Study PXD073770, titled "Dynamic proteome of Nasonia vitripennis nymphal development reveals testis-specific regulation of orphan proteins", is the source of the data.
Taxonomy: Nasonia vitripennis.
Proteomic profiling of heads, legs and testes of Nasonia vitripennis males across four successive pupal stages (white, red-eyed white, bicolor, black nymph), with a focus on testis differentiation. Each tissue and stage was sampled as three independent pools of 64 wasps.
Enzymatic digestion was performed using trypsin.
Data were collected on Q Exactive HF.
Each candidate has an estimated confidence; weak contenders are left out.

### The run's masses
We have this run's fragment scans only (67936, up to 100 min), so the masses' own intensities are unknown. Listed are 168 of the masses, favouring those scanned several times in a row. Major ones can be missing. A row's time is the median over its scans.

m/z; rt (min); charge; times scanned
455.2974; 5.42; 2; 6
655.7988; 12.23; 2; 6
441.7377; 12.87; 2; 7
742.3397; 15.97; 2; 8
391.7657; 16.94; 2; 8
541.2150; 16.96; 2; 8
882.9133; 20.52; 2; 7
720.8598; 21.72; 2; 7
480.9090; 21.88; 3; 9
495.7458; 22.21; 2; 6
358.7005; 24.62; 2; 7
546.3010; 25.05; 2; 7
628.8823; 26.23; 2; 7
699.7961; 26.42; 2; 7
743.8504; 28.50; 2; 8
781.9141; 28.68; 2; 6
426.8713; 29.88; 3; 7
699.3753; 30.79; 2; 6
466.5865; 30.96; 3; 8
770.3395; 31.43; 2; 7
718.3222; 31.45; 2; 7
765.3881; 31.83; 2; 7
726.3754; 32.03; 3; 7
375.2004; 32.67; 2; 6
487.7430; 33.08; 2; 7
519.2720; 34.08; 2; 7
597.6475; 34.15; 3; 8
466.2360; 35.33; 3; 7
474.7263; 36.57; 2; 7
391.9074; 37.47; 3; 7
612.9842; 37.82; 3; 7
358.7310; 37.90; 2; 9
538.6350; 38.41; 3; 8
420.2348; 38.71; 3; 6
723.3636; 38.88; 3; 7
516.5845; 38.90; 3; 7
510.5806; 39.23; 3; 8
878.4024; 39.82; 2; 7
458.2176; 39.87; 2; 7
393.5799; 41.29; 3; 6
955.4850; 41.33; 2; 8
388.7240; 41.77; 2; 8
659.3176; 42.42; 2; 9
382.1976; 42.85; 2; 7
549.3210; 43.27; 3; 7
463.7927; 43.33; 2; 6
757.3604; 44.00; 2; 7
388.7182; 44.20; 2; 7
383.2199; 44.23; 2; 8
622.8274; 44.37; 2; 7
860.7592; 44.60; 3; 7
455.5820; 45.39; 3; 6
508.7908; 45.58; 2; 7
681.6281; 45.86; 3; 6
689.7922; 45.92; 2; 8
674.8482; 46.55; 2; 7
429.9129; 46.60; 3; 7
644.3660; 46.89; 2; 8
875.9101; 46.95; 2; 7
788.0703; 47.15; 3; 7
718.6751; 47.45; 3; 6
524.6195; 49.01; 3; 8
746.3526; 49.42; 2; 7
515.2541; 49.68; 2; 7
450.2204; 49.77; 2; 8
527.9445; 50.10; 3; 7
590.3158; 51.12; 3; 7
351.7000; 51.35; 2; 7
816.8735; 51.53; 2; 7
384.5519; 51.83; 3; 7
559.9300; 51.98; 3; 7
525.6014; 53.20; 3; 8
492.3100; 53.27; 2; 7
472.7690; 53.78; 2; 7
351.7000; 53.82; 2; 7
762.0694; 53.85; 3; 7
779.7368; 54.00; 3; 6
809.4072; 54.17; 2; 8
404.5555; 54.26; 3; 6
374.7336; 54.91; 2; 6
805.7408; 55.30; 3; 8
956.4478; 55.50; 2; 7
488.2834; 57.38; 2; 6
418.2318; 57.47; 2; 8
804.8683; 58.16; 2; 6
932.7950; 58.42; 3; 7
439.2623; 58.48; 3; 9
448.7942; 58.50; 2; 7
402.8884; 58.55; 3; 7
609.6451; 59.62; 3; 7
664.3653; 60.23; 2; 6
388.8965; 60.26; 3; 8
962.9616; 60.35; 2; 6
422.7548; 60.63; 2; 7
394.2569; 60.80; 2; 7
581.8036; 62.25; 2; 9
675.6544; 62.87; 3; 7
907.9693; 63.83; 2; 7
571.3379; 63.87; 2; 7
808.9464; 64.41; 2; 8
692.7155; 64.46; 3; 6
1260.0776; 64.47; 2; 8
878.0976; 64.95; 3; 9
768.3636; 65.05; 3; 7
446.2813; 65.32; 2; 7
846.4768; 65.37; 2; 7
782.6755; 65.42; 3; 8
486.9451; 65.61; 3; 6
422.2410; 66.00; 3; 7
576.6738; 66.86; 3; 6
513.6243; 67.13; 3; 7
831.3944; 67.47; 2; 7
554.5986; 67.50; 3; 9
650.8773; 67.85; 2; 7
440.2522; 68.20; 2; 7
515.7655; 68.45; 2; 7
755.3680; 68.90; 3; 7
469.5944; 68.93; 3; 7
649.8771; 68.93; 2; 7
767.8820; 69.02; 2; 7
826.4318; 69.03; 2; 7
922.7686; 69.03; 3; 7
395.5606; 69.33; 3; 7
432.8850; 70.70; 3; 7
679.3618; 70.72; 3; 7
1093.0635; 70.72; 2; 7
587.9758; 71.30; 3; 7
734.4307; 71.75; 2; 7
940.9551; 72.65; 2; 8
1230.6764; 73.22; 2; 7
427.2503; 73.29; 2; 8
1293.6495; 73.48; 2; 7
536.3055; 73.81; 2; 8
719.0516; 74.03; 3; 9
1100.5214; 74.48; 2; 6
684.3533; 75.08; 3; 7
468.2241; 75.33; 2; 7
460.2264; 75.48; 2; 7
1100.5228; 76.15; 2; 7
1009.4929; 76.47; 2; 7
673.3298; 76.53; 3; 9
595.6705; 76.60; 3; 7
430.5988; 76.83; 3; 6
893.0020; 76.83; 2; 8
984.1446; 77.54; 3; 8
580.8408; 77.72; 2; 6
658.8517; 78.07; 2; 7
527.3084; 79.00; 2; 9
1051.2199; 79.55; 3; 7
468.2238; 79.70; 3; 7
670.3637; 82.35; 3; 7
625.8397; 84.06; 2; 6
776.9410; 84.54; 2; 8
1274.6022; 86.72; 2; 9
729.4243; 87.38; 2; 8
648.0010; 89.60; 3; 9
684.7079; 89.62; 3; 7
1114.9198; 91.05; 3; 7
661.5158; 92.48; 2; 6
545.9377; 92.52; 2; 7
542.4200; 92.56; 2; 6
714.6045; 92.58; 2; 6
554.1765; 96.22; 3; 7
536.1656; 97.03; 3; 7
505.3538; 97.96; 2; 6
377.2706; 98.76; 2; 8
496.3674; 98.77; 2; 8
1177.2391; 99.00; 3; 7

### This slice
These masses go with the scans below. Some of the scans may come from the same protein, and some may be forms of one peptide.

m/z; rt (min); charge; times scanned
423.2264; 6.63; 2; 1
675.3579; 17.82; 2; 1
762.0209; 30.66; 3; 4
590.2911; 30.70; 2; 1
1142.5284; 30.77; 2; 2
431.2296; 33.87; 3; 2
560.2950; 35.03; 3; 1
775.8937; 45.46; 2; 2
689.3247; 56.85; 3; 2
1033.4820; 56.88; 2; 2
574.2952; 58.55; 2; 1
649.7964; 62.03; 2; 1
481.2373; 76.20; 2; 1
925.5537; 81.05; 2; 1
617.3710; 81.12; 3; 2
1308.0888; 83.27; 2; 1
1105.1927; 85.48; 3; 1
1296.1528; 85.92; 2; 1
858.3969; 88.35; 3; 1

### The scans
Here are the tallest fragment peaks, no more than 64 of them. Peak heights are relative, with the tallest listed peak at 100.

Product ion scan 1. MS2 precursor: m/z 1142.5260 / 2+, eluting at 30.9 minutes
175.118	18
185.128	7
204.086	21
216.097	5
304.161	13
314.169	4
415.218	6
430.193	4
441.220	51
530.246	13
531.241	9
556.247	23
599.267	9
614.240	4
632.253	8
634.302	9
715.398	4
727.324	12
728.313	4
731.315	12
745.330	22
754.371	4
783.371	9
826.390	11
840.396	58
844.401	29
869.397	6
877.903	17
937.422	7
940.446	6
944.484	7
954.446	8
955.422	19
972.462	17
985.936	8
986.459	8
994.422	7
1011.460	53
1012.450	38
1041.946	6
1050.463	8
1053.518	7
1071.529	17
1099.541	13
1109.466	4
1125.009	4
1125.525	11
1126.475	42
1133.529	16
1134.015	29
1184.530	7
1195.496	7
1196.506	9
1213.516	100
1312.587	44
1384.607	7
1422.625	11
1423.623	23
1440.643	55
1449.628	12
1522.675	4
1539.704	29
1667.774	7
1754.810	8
Match: IAETDSQVQVSNGN(+0.98)GNIDHER
Assignment confidence: 55%
Also possible: IAETDSQVQVSN(+0.98)GNGNIDHER - 40%
Localization is not certain.
Source protein: E1 ubiquitin-activating enzyme (A0A7M7T829)
Annotation (first sequence):
175.12	y1
185.13	b2
216.10	SQ internal
304.16	y2
314.17	b3
415.22	b4
430.19	DSQV internal
441.22	y3
530.25	b5
556.25	y4
599.27	b6-H2O
727.32	b7-H2O
728.31	b7-NH3
745.33	b7
783.37	y6
826.39	b8-H2O
840.40	y7
844.40	b8
869.40	y16-NH3^2
877.90	y16^2
954.45	b9-H2O
955.42	y8
972.46	b9
985.94	y18^2
1012.45	y9
1041.95	y19-NH3^2
1050.46	y19^2
1053.52	b10-H2O
1071.53	b10
1109.47	y10-NH3
1126.48	y10
1133.53	prec-H2O^2
1134.02	prec-NH3^2
1195.50	y11-H2O
1196.51	y11-H2O iso1
1213.52	y11
1312.59	y12
1422.63	y13-H2O
1423.62	y13-NH3
1440.64	y13
1522.68	y14-NH3
1539.70	y14
1667.77	y15
1754.81	y16

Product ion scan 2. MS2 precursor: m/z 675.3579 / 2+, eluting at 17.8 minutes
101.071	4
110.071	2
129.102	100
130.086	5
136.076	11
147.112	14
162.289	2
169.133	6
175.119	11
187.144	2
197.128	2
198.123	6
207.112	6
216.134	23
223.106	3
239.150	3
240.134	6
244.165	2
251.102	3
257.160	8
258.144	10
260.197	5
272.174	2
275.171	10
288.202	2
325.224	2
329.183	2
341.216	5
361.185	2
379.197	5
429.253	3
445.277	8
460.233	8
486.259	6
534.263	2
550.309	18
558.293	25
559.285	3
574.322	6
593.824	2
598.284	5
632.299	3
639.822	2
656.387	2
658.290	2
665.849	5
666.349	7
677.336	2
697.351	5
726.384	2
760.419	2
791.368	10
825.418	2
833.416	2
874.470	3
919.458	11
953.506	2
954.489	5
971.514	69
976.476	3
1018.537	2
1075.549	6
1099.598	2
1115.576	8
Match: YSKPNSVEAVQK
Assignment confidence: 99%
Also possible: nothing close
Source protein: Putative odorant binding protein 28 (OBP28, G8B1N3)
Annotation:
101.07	immonium Q
129.10	y1-H2O
130.09	y1-NH3
136.08	immonium Y
147.11	y1
198.12	SK-H2O internal
216.13	SK internal
223.11	a2
251.10	b2
257.16	y2-H2O
258.14	y2-NH3
275.17	y2
361.19	b3-H2O
379.20	b3
445.28	y4
486.26	y9^2
550.31	y10^2
574.32	y5
593.82	y11^2
598.28	PNSVEA internal
666.35	prec-H2O^2
677.34	b6
760.42	y7
874.47	y8
953.51	y9-H2O
954.49	y9-NH3
971.51	y9
976.48	b9
1075.55	b10
1099.60	y10

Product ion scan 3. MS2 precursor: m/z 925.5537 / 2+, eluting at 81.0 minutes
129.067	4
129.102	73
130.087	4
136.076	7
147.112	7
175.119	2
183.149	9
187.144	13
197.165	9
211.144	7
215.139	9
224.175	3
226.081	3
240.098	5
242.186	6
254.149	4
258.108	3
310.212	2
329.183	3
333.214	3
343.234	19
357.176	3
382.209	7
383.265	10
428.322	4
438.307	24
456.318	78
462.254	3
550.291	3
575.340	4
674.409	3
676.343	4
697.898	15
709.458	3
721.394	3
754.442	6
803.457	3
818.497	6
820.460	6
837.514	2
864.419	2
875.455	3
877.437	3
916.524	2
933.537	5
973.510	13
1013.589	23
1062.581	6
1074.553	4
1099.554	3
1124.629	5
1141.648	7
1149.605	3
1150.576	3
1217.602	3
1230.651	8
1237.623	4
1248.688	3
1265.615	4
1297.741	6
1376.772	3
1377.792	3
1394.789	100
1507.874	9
Match: TLKLPGVQPLEVLESVK
Assignment confidence: 99%
Also possible: nothing close
Source protein: E1 ubiquitin-activating enzyme (A0A7M7T829)
Annotation:
129.10	y1-H2O
130.09	y1-NH3
147.11	y1
183.15	LP-CO internal
187.14	a2
211.14	LP internal
215.14	b2
242.19	LK internal
254.15	PGV internal
333.21	y3
343.23	b3
382.21	PGVQ internal
428.32	a4
438.31	b4-H2O
456.32	b4
462.25	y4
575.34	y5
674.41	y6
697.90	y13^2
709.46	b7
754.44	y14^2
803.46	y7
818.50	y15^2
837.51	b8
916.52	y8
1013.59	y9
1124.63	y10-NH3
1141.65	y10
1297.74	y12
1376.77	y13-H2O
1394.79	y13
1507.87	y14

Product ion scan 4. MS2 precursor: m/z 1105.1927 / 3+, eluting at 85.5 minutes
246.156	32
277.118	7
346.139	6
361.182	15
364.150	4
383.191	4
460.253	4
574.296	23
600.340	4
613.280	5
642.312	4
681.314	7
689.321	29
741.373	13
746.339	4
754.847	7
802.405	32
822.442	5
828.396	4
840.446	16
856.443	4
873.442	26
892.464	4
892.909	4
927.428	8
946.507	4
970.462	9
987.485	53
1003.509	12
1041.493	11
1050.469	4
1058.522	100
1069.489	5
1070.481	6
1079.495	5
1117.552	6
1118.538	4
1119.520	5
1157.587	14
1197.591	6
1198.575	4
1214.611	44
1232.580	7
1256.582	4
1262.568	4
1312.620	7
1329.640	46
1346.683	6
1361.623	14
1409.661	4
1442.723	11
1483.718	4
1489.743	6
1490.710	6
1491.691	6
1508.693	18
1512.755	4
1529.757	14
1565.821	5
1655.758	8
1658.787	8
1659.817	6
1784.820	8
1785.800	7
Match: VGPETEKVYNDEFFESLDGVANALDNVDAR
Assignment confidence: 99%
Also possible: nothing close
Source protein: E1 ubiquitin-activating enzyme (A0A7M7T829)
Annotation:
246.16	y2
277.12	EF internal
346.14	FES-H2O internal
361.18	y3
364.15	FES internal
383.19	b4
460.25	y4
574.30	y5
613.28	b6
681.31	b12^2
689.32	y6
741.37	b7
746.34	b13-NH3^2
754.85	b13^2
802.41	y7
822.44	b8-H2O
840.45	b8
873.44	y8
892.91	b15^2
970.46	y9-NH3
987.49	y9
1003.51	b9
1041.49	y19^2
1050.47	b18^2
1058.52	y10
1070.48	b19-NH3^2
1117.55	b10
1119.52	b20-H2O^2
1157.59	y11
1197.59	y12-NH3
1214.61	y12
1232.58	b11
1256.58	b23^2
1312.62	y13-NH3
1329.64	y13
1361.62	b12
1442.72	y14
1508.69	b13
1529.76	y15
1655.76	b14
1658.79	y16

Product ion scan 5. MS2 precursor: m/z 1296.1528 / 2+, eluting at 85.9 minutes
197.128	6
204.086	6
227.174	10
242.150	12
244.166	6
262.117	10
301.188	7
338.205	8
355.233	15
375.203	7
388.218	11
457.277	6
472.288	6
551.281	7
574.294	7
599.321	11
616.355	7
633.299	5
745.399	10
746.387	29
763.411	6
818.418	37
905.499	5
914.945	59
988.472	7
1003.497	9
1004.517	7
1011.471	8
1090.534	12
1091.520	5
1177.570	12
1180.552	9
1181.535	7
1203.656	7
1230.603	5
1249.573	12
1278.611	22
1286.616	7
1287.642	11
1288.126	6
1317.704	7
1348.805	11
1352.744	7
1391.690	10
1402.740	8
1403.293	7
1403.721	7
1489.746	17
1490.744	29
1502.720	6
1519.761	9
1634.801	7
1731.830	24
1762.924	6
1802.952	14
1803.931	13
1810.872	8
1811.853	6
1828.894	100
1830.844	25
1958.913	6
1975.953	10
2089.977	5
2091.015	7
Match: QLLFNFPPDQITSSGQPFWSGPK
Assignment confidence: 99%
Also possible: nothing close
Source protein: E1 ubiquitin-activating enzyme (A0A7M7T829)
Annotation:
227.17	LL internal
242.15	b2
244.17	y2
262.12	FN internal
301.19	y3
338.21	b3-NH3
355.23	b3
375.20	LFN internal
388.22	y4
551.28	PPDQI internal
574.29	y5
599.32	b5-NH3
616.36	b5
745.40	b6-H2O
746.39	b6-NH3
763.41	b6
818.42	y7
914.95	y17^2
988.47	y18^2
1003.50	y9
1090.53	y10
1177.57	y11
1278.61	y12
1287.64	prec-NH3^2
1391.69	y13
1502.72	y14-NH3
1519.76	y14
1634.80	y15
1731.83	y16
1810.87	y17-H2O
1811.85	y17-NH3
1828.89	y17
1958.91	y18-NH3
1975.95	y18
2089.98	y19

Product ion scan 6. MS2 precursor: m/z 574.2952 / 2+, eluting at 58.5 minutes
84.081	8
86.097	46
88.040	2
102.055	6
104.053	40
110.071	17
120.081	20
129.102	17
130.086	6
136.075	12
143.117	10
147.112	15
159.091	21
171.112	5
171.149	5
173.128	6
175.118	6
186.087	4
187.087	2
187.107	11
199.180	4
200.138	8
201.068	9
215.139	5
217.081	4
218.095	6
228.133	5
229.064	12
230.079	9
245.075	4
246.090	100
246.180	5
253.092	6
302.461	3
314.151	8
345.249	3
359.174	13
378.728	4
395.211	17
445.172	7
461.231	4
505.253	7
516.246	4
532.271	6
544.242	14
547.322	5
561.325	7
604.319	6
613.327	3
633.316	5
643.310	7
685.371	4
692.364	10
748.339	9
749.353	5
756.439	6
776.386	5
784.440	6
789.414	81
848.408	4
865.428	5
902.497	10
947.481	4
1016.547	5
Match: MNLPMSEVVK
Assignment confidence: 99%
Also possible: nothing close
Source protein: E1 ubiquitin-activating enzyme (A0A7M7T829)
Annotation:
84.08	immonium K-NH3
86.10	immonium L/I
102.06	immonium E
104.05	immonium M
129.10	y1-H2O
130.09	y1-NH3
147.11	y1
200.14	NL-CO internal
217.08	SE internal
218.10	a2
228.13	NL internal
229.06	b2-NH3
246.09	b2
246.18	y2
345.25	y3
359.17	b3
395.21	y7^2
445.17	PMSE internal
544.24	PMSEV internal
561.33	y5
643.31	PMSEVV internal
692.36	y6
789.41	y7
902.50	y8
1016.55	y9

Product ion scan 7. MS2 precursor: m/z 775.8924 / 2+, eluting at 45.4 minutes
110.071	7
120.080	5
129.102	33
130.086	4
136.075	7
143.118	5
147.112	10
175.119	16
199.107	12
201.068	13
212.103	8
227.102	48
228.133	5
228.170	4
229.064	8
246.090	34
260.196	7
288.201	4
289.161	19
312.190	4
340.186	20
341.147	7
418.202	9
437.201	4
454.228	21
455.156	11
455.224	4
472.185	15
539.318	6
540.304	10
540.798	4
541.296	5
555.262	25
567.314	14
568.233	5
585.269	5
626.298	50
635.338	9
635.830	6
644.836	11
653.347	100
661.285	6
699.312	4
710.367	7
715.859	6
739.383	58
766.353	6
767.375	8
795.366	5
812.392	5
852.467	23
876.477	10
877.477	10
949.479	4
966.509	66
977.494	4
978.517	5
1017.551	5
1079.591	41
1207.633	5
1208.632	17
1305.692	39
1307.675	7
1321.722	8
Match: MNPEINIIAHENR
Assignment confidence: 99%
Also possible: nothing close
Source protein: E1 ubiquitin-activating enzyme (A0A7M7T829)
Annotation:
110.07	immonium H
175.12	y1
199.11	PE-CO internal
212.10	NP internal
227.10	PE internal
228.13	IN internal
229.06	b2-NH3
246.09	b2
289.16	y2
340.19	PEI internal
341.15	NPE internal
418.20	y3
454.23	NPEI internal
455.16	b4-NH3
472.19	b4
540.30	y9^2
555.26	y4
567.31	PEINI internal
585.27	b5
626.30	y5
644.84	y11-NH3^2
653.35	y11^2
699.31	b6
710.37	y12^2
739.38	y6
767.38	prec-NH3^2
795.37	b7-NH3
812.39	b7
852.47	y7
949.48	y8-NH3
966.51	y8
1079.59	y9
1208.63	y10
1305.69	y11

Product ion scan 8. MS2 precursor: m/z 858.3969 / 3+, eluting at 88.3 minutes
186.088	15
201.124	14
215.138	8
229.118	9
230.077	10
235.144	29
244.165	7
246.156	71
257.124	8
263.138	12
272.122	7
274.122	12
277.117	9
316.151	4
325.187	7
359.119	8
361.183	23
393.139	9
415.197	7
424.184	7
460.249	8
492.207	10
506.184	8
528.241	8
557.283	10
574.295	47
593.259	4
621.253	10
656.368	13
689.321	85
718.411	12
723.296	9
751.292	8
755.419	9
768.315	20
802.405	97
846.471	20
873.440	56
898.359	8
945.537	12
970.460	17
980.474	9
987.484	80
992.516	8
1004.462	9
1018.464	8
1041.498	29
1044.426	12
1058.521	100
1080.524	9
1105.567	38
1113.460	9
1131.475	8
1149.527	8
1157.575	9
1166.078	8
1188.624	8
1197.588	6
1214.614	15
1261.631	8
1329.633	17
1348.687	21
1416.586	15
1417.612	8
Relative to scan 4, this peptide measures about 740.39 Da lighter. Recurring here: scan 4's y7, y8, y9, y10, y11, y12, y13 and y19^2. Moved by the same mass: that scan's b13 to 768.32 (b6 here).
Match: VYNDEFFESLDGVANALDNVDAR
Assignment confidence: 99%
Also possible: nothing close
Source protein: E1 ubiquitin-activating enzyme (A0A7M7T829)
Annotation:
186.09	AN internal
201.12	SL internal
229.12	LD internal
230.08	ND internal
235.14	a2
246.16	y2
257.12	ANA internal
263.14	b2
272.12	DGV internal
277.12	EF internal
316.15	SLD internal
359.12	NDE internal
361.18	y3
393.14	YND internal
424.18	EFF internal
460.25	y4
492.21	b4
506.18	NDEF internal
574.30	y5
593.26	a5
621.25	b5
689.32	y6
751.29	b6-NH3
768.32	b6
802.41	y7
873.44	y8
898.36	b7-NH3
970.46	y9-NH3
987.48	y9
1041.50	y19^2
1044.43	b8
1058.52	y10
1113.46	b9-H2O
1131.48	b9
1157.58	y11
1197.59	y12-NH3
1214.61	y12
1329.63	y13
1416.59	b12

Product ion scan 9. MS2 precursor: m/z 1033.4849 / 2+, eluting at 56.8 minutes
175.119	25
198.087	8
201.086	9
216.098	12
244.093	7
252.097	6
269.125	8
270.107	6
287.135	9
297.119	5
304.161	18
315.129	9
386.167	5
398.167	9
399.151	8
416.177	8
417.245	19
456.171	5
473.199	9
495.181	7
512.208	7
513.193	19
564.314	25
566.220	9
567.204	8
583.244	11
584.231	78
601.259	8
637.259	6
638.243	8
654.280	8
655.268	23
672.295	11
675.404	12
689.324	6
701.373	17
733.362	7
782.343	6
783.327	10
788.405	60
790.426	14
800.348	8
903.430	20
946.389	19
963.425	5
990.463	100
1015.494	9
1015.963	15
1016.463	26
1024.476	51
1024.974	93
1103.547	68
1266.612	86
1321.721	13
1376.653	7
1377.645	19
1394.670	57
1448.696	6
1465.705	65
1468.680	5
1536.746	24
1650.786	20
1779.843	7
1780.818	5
Match: QSAENAAQYISDSHFIER
Assignment confidence: 99%
Also possible: nothing close
Source protein: E1 ubiquitin-activating enzyme (A0A7M7T829)
Annotation:
175.12	y1
198.09	b2-H2O
201.09	AE internal
216.10	b2
244.09	EN internal
269.13	b3-H2O
270.11	b3-NH3
287.14	b3
297.12	AEN-H2O internal
304.16	y2
315.13	AEN internal
386.17	AENA internal
398.17	b4-H2O
399.15	b4-NH3
416.18	b4
417.25	y3
512.21	b5-H2O
513.19	b5-NH3
564.31	y4
583.24	b6-H2O
584.23	b6-NH3
601.26	b6
654.28	b7-H2O
655.27	b7-NH3
672.30	b7
689.32	y11-NH3^2
701.37	y5
733.36	y12^2
782.34	b8-H2O
783.33	b8-NH3
788.41	y6
800.35	b8
903.43	y7
946.39	b9-NH3
963.43	b9
990.46	y8
1024.48	prec-H2O^2
1024.97	prec-NH3^2
1103.55	y9
1266.61	y10
1376.65	y11-H2O
1377.65	y11-NH3
1394.67	y11
1465.71	y12
1536.75	y13
1650.79	y14
1779.84	y15

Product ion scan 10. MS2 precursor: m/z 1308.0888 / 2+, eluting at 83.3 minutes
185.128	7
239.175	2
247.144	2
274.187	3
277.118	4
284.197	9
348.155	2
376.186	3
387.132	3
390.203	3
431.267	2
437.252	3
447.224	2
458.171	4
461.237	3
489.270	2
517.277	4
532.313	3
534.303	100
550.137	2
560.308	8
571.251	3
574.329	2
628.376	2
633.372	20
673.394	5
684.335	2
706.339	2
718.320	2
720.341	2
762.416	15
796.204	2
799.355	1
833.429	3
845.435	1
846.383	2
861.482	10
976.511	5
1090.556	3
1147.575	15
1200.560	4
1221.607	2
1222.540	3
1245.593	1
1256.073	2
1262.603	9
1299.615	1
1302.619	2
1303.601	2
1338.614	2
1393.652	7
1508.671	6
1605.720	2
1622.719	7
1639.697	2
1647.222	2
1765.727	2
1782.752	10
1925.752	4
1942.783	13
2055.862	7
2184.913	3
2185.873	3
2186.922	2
Match: ALVFELC(+57.02)C(+57.02)NDMDGNDVEVPYVR
Assignment confidence: 99%
Also possible: nothing close
Source protein: E1 ubiquitin-activating enzyme (A0A7M7T829)
Annotation:
185.13	b2
247.14	VF internal
274.19	y2
277.12	FE internal
284.20	b3
376.19	VFE internal
390.20	FEL internal
431.27	b4
437.25	y3
489.27	LVFE internal
517.28	y4-NH3
532.31	a5
534.30	y4
550.14	C(+57.02)C(+57.02)ND internal
560.31	b5
633.37	y5
673.39	b6
762.42	y6
833.43	b7
861.48	y7
976.51	y8
1090.56	y9
1147.58	y10
1222.54	b10
1245.59	y11-NH3
1262.60	y11
1393.65	y12
1508.67	y13
1622.72	y14
1765.73	y15-NH3
1782.75	y15
1925.75	y16-NH3
1942.78	y16
2055.86	y17
2184.91	y18

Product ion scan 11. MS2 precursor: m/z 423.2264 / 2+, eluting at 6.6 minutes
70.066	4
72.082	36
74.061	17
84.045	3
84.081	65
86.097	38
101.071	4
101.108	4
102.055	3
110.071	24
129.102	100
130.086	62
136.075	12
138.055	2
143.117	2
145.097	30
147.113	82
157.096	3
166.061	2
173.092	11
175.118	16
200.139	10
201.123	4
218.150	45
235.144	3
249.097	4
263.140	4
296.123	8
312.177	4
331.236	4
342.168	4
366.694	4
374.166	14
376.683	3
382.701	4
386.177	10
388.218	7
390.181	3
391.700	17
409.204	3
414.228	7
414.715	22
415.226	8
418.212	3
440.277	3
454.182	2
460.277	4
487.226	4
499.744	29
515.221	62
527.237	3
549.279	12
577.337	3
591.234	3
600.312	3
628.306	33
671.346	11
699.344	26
Match: NRDEIAK
Assignment confidence: 98%
Also possible: nothing close
Source protein: E1 ubiquitin-activating enzyme (A0A7M7T829)
Annotation:
84.05	immonium E-H2O
84.08	immonium K-NH3
86.10	immonium L/I
101.11	immonium K
102.06	immonium E
129.10	y1-H2O
130.09	y1-NH3
147.11	y1
200.14	y2-H2O
201.12	y2-NH3
218.15	y2
331.24	y3
386.18	b3
414.72	prec-NH3^2
460.28	y4
487.23	a4
515.22	b4
600.31	a5
628.31	b5
671.35	a6
699.34	b6

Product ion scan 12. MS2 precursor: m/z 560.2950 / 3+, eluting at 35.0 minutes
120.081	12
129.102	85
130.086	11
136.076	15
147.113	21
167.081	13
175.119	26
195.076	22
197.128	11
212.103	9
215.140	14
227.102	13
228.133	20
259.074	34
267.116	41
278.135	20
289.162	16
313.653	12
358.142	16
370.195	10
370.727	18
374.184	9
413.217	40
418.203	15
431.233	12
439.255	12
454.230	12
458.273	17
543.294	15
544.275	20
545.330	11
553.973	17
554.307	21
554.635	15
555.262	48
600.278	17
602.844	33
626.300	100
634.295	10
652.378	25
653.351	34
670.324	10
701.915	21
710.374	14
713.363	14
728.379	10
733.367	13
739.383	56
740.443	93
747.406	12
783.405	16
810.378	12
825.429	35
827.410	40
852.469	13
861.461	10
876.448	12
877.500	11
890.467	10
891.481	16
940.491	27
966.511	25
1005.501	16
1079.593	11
Against scan 7, this peptide measures about 128.09 Da heavier. Shared peaks include scan 7's y4, y5, y6, y7, y8, y9, y11^2 and y12^2. Shifted by that mass: scan 7's b2 to 374.18 (b3 here), b4 to 600.28 (b5 here), b5 to 713.36 (b6 here), b6 to 827.41 (b7 here), b7 to 940.49 (b8 here).
Match: KMNPEINIIAHENR
Assignment confidence: 99%
Also possible: nothing close
Source protein: E1 ubiquitin-activating enzyme (A0A7M7T829)
Annotation:
175.12	y1
278.14	y4^2
289.16	y2
313.65	y5^2
370.20	y6^2
374.18	b3
418.20	y3
454.23	NPEI internal
555.26	y4
600.28	b5
626.30	y5
653.35	y11^2
710.37	y12^2
713.36	b6
739.38	y6
810.38	b7-NH3
827.41	b7
852.47	y7
940.49	b8
966.51	y8
1079.59	y9

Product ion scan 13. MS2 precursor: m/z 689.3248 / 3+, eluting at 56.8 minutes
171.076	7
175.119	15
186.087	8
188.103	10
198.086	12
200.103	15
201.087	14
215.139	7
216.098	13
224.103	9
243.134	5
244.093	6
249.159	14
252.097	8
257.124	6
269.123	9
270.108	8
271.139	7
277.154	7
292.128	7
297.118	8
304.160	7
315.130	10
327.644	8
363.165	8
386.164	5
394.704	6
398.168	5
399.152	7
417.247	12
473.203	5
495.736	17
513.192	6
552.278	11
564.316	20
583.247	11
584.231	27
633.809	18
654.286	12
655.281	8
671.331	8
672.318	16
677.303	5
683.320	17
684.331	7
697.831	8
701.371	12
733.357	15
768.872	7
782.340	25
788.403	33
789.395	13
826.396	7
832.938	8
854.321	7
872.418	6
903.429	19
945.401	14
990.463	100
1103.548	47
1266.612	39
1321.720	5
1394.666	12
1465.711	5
The same neutral mass as scan 9, in a different charge state and at about the same time. Shared peaks include that scan's y6, y7, y8, y9, y10, y11, y12 and y12^2.
Match: QSAENAAQYISDSHFIER
Assignment confidence: 99%
Also possible: nothing close
Source protein: E1 ubiquitin-activating enzyme (A0A7M7T829)
Annotation:
175.12	y1
186.09	NA internal
188.10	a2
198.09	b2-H2O
200.10	AQ internal
201.09	AE internal
215.14	IE-CO internal
216.10	b2
243.13	IE internal
244.09	EN internal
249.16	YI-CO internal
257.12	NAA internal
269.12	b3-H2O
270.11	b3-NH3
271.14	AAQ internal
277.15	YI internal
292.13	QY internal
297.12	AEN-H2O internal
304.16	y2
315.13	AEN internal
363.17	AQY internal
386.16	AENA internal
394.70	y6^2
398.17	b4-H2O
399.15	b4-NH3
417.25	y3
495.74	y8^2
513.19	b5-NH3
552.28	y9^2
564.32	y4
583.25	b6-H2O
584.23	b6-NH3
633.81	y10^2
654.29	b7-H2O
683.32	prec-H2O^3
697.83	y11^2
701.37	y5
733.36	y12^2
768.87	y13^2
782.34	b8-H2O
788.40	y6
903.43	y7
945.40	b9-H2O
990.46	y8
1103.55	y9
1266.61	y10
1394.67	y11
1465.71	y12

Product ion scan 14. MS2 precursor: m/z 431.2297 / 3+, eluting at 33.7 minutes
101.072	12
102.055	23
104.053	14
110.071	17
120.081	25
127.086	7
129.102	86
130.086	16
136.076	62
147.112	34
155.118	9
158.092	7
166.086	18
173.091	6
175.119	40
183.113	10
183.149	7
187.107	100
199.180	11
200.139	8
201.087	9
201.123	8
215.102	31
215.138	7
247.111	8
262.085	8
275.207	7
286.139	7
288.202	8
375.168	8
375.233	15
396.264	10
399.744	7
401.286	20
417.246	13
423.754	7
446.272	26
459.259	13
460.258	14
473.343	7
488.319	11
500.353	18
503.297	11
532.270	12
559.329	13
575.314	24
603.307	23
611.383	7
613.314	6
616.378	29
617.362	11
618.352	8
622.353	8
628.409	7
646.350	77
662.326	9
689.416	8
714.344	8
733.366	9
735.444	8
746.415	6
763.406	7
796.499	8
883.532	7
Match: M(+15.99)NLPMSEVVKK
Assignment confidence: 90%
Also possible: nothing close
Source protein: E1 ubiquitin-activating enzyme (A0A7M7T829)
Annotation:
102.06	immonium E
104.05	immonium M
129.10	y1-H2O
130.09	y1-NH3
147.11	y1
262.09	b2
275.21	y2
375.17	b3
459.26	y8^2
473.34	y4
689.42	y6
Further peaks fit a co-eluting peptide: YNKSPAQVLIR, charge 3, m/z 430.25; its peaks: y1 175.12, y2 288.20, y3 401.29, y4 500.35, y5 628.41, y7 796.50, y8 883.53

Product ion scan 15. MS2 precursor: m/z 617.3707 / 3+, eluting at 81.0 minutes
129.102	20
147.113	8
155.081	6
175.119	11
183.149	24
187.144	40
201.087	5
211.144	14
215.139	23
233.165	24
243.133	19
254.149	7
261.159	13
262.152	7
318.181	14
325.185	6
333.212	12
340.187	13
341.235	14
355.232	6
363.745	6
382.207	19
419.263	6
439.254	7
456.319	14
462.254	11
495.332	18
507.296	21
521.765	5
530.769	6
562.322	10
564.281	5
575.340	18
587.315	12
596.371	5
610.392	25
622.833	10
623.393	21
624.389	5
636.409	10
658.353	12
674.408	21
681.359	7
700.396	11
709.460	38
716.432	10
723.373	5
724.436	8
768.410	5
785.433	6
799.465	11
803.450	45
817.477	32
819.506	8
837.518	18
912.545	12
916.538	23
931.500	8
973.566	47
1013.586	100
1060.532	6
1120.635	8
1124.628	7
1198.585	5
Same neutral mass as scan 3, at another charge and at about the same time. Shared peaks include scan 3's y1, y3, y4, y5, y6, y7, y8 and y9.
Match: TLKLPGVQPLEVLESVK
Assignment confidence: 99%
Also possible: nothing close
Source protein: E1 ubiquitin-activating enzyme (A0A7M7T829)
Annotation:
129.10	y1-H2O
147.11	y1
155.08	PG internal
183.15	LP-CO internal
187.14	a2
211.14	LP internal
215.14	b2
243.13	LE internal
254.15	PGV internal
325.19	VQP internal
333.21	y3
340.19	PLE internal
355.23	b7^2
382.21	PGVQ internal
419.26	b8^2
439.25	PLEV internal
456.32	b4
462.25	y4
507.30	y9^2
562.32	y10-H2O^2
575.34	y5
610.39	b6
674.41	y6
709.46	b7
785.43	y7-H2O
803.45	y7
819.51	b8-H2O
837.52	b8
916.54	y8
1013.59	y9
1124.63	y10-NH3
Further peaks fit a co-eluting peptide: IFGVTTLDIVR, charge 2, m/z 617.36; its peaks: y1 175.12, b2 261.16, b3 318.18, y6 716.43, y7 817.48, y9 973.57, y10 1120.64

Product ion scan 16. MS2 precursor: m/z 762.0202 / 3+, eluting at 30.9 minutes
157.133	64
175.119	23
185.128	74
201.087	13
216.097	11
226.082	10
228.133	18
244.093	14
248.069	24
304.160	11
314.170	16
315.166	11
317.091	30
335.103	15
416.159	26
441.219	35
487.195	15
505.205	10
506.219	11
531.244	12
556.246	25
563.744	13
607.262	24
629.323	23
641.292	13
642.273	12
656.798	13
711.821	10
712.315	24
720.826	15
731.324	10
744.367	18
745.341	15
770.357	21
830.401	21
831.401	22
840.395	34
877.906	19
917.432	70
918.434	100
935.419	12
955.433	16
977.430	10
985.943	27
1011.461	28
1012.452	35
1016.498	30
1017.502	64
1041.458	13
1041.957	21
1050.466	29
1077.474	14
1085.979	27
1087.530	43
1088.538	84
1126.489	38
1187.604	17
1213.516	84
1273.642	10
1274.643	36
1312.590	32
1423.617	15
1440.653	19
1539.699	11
Match: IAETDSQVQVSNGN(+0.98)GNIDHER
Assignment confidence: 50%
Also possible: IAETDSQVQVSN(+0.98)GNGNIDHER - 50%
Localization is not certain.
Source protein: E1 ubiquitin-activating enzyme (A0A7M7T829)
Annotation (first sequence):
157.13	a2
175.12	y1
185.13	b2
201.09	AE internal
216.10	SQ internal
228.13	QV internal
304.16	y2
314.17	b3
315.17	SQV internal
441.22	y3
556.25	y4
563.74	y10^2
607.26	y11^2
656.80	y12^2
711.82	y13-H2O^2
712.32	y13-NH3^2
720.83	y13^2
745.34	b7
770.36	y14^2
840.40	y7
877.91	y16^2
935.42	y17^2
955.43	y8
977.43	y18-NH3^2
985.94	y18^2
1012.45	y9
1041.46	y19-H2O^2
1041.96	y19-NH3^2
1050.47	y19^2
1077.47	y20-NH3^2
1085.98	y20^2
1126.49	y10
1213.52	y11
1312.59	y12
1423.62	y13-NH3
1440.65	y13
1539.70	y14

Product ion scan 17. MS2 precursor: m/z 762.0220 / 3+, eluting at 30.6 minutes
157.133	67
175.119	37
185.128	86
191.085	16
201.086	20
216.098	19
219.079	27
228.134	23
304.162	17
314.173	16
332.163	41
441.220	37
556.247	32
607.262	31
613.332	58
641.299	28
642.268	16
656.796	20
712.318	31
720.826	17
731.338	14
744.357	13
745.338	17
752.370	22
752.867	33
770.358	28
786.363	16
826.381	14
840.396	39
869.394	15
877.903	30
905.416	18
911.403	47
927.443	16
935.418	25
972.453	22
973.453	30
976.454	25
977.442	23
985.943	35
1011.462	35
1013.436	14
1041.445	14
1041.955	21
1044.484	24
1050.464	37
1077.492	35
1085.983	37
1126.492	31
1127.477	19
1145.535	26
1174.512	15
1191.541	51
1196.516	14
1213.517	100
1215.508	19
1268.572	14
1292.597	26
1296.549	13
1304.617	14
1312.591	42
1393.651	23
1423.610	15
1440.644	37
Match: IAETDSQVQVSN(+0.98)GNGNIDHER
Assignment confidence: 95%
Also possible: nothing close
Source protein: E1 ubiquitin-activating enzyme (A0A7M7T829)
Annotation:
157.13	a2
175.12	y1
185.13	b2
201.09	AE internal
216.10	SQ internal
228.13	QV internal
304.16	y2
314.17	b3
441.22	y3
556.25	y4
607.26	y11^2
656.80	y12^2
712.32	y13-NH3^2
720.83	y13^2
745.34	b7
770.36	y14^2
840.40	y7
869.39	y16-NH3^2
877.90	y16^2
935.42	y17^2
985.94	y18^2
1011.46	y9
1041.96	y19-NH3^2
1050.46	y19^2
1085.98	y20^2
1126.49	y10
1213.52	y11
1312.59	y12
1423.61	y13-NH3
1440.64	y13

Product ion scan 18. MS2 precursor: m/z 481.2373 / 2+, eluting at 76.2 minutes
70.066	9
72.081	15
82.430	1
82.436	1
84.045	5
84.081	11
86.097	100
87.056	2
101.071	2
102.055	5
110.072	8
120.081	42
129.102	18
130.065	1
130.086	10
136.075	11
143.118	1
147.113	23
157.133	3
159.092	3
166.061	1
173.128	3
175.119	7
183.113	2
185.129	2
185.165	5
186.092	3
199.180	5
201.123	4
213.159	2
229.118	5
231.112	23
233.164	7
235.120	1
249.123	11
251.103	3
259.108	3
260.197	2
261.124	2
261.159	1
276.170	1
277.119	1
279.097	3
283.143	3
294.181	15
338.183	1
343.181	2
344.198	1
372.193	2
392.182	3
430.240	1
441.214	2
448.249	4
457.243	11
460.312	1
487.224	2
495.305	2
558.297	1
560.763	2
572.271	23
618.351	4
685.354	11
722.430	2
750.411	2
Match: EFLDYFK
Assignment confidence: 99%
Also possible: nothing close
Source protein: E1 ubiquitin-activating enzyme (A0A7M7T829)
Annotation:
84.05	immonium E-H2O
84.08	immonium K-NH3
86.10	immonium L/I
102.06	a1
120.08	immonium F
129.10	y1-H2O
130.09	y1-NH3
136.08	immonium Y
147.11	y1
201.12	LD-CO internal
229.12	LD internal
233.16	FL-CO internal
249.12	a2
251.10	DY-CO internal
259.11	b2-H2O
261.16	FL internal
276.17	y2-H2O
277.12	b2
279.10	DY internal
294.18	y2
343.18	y5^2
372.19	b3-H2O
392.18	LDY internal
457.24	y3
572.27	y4
685.35	y5

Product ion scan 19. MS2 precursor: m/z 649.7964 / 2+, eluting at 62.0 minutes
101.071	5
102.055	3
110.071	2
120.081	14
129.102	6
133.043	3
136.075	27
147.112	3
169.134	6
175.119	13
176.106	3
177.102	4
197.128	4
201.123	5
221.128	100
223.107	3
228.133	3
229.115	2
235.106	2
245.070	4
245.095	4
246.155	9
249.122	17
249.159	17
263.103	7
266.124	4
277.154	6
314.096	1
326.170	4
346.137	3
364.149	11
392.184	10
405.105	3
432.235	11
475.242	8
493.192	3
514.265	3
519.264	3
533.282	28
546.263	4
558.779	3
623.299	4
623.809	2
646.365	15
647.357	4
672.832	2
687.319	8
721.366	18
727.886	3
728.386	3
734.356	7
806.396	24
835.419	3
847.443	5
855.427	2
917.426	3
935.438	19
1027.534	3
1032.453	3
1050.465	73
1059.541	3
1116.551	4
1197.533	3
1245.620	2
Match: TFDEC(+57.02)ITWAR
Assignment confidence: 99%
Also possible: nothing close
Source protein: E1 ubiquitin-activating enzyme (A0A7M7T829)
Annotation:
102.06	immonium E
120.08	immonium F
133.04	immonium C(cam)
175.12	y1
221.13	a2
235.11	FD-CO internal
246.16	y2
249.12	b2
263.10	FD internal
346.14	b3-H2O
364.15	b3
405.11	DEC(+57.02) internal
432.24	y3
493.19	b4
533.28	y4
646.37	y5
806.40	y6
917.43	y7-H2O
935.44	y7
1032.45	y8-H2O
1050.47	y8
1197.53	y9
Further peaks fit a co-eluting peptide: YLDIPVEGPFKPDHYR, charge 3, m/z 649.33; its peaks: b2 277.15, b3 392.18, y3 475.24, y5 687.32, y8 1059.54, y9 1116.55

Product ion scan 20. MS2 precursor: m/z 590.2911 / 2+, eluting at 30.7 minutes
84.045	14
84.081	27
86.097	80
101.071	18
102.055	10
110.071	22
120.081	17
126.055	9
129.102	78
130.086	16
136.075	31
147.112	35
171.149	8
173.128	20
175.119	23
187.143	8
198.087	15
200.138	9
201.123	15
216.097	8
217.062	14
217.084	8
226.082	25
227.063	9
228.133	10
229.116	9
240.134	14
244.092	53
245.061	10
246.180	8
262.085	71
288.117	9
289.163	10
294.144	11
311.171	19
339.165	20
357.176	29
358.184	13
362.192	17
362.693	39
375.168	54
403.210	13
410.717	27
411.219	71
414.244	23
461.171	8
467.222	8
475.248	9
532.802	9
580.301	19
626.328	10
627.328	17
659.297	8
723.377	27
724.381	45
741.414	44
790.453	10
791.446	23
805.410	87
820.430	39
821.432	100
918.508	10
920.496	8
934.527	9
Compared with scan 14, this peptide measures about 112.10 Da lighter. The peaks in common include scan 14's b2, b3 and y1. Shifted by that mass, divided by the ion's charge: scan 14's y8^2 to 403.21 (y7^2 here).
Match: M(+15.99)NLPM(+15.99)SEVVK
Assignment confidence: 90%
Also possible: nothing close
Source protein: E1 ubiquitin-activating enzyme (A0A7M7T829)
Annotation:
84.05	immonium E-H2O
84.08	immonium K-NH3
86.10	immonium L/I
102.06	immonium E
129.10	y1-H2O
130.09	y1-NH3
147.11	y1
198.09	b2-CH4SO
245.06	b2-NH3
246.18	y2
262.09	b2
311.17	b3-CH4SO
375.17	b3
403.21	y7^2
461.17	PM(+15.99)SE internal
741.41	y7-CH4SO
805.41	y7
Further peaks fit a co-eluting peptide: QDLPPPDAAPR, charge 2, m/z 588.80; its peaks: y1 175.12, b2 244.09, b3 357.18, y4 414.24, y6 626.33, y7 723.38, y8 820.43

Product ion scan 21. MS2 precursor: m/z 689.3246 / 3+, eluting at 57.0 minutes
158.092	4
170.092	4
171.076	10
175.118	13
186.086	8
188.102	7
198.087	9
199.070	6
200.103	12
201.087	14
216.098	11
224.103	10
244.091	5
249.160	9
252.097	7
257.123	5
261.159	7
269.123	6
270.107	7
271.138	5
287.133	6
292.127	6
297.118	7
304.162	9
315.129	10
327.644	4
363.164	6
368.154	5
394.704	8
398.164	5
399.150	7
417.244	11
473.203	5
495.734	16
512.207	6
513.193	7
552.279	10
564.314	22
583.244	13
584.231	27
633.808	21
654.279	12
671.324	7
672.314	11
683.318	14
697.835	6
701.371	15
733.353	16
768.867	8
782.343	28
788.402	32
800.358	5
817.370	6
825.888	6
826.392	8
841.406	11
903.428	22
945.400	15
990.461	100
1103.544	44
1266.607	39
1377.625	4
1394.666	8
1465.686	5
The same precursor as scan 13 and at about the same time. Shared peaks include that scan's y9^2, y10, y10^2, y11, y11^2, y12, y12^2 and y13^2.
Match: QSAENAAQYISDSHFIER
Assignment confidence: 99%
Also possible: nothing close
Source protein: E1 ubiquitin-activating enzyme (A0A7M7T829)
Annotation:
158.09	y1-NH3
175.12	y1
186.09	NA internal
188.10	a2
198.09	b2-H2O
199.07	b2-NH3
200.10	AQ internal
201.09	AE internal
216.10	b2
244.09	EN internal
257.12	NAA internal
261.16	FI internal
269.12	b3-H2O
270.11	b3-NH3
271.14	AAQ internal
287.13	b3
292.13	QY internal
297.12	AEN-H2O internal
304.16	y2
315.13	AEN internal
363.16	AQY internal
394.70	y6^2
398.16	b4-H2O
399.15	b4-NH3
417.24	y3
495.73	y8^2
512.21	b5-H2O
513.19	b5-NH3
552.28	y9^2
564.31	y4
583.24	b6-H2O
584.23	b6-NH3
633.81	y10^2
654.28	b7-H2O
683.32	prec-H2O^3
697.84	y11^2
701.37	y5
733.35	y12^2
768.87	y13^2
782.34	b8-H2O
788.40	y6
800.36	b8
825.89	y14^2
826.39	y14^2 iso1
903.43	y7
945.40	b9-H2O
990.46	y8
1103.54	y9
1266.61	y10
1377.63	y11-NH3
1394.67	y11
1465.69	y12

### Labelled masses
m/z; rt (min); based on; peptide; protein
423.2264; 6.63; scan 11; NRDEIAK; E1 ubiquitin-activating enzyme (A0A7M7T829)
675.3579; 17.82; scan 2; YSKPNSVEAVQK; OBP28
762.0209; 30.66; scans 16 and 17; IAETDSQVQVSN(+0.98)GNGNIDHER; E1 ubiquitin-activating enzyme (A0A7M7T829)
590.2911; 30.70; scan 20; M(+15.99)NLPM(+15.99)SEVVK; E1 ubiquitin-activating enzyme (A0A7M7T829)
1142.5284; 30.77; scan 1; IAETDSQVQVSNGN(+0.98)GNIDHER (site uncertain); E1 ubiquitin-activating enzyme (A0A7M7T829)
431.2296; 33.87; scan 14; M(+15.99)NLPMSEVVKK; E1 ubiquitin-activating enzyme (A0A7M7T829)
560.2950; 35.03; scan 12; KMNPEINIIAHENR; E1 ubiquitin-activating enzyme (A0A7M7T829)
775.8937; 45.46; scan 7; MNPEINIIAHENR; E1 ubiquitin-activating enzyme (A0A7M7T829)
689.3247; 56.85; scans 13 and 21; QSAENAAQYISDSHFIER; E1 ubiquitin-activating enzyme (A0A7M7T829)
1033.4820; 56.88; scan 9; QSAENAAQYISDSHFIER; E1 ubiquitin-activating enzyme (A0A7M7T829)
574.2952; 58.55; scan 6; MNLPMSEVVK; E1 ubiquitin-activating enzyme (A0A7M7T829)
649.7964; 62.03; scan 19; TFDEC(+57.02)ITWAR; E1 ubiquitin-activating enzyme (A0A7M7T829)
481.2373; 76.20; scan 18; EFLDYFK; E1 ubiquitin-activating enzyme (A0A7M7T829)
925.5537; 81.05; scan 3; TLKLPGVQPLEVLESVK; E1 ubiquitin-activating enzyme (A0A7M7T829)
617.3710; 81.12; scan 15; TLKLPGVQPLEVLESVK; E1 ubiquitin-activating enzyme (A0A7M7T829)
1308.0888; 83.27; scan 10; ALVFELC(+57.02)C(+57.02)NDMDGNDVEVPYVR; E1 ubiquitin-activating enzyme (A0A7M7T829)
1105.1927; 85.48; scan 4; VGPETEKVYNDEFFESLDGVANALDNVDAR; E1 ubiquitin-activating enzyme (A0A7M7T829)
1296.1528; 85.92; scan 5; QLLFNFPPDQITSSGQPFWSGPK; E1 ubiquitin-activating enzyme (A0A7M7T829)
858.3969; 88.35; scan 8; VYNDEFFESLDGVANALDNVDAR; E1 ubiquitin-activating enzyme (A0A7M7T829)

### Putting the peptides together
- Scans 1, 3, 4, 5, 6, 7, 8, 9, 10, 11, 12, 13, 14, 15, 16, 17, 18, 19, 20 and 21: 14 peptides of E1 ubiquitin-activating enzyme (A0A7M7T829). These scans cover residues 534-577, 654-688, 698-707, 720-742, 779-785, 803-823, 966-972, 1003-1013 and 1025-1046 of its 1050 residues.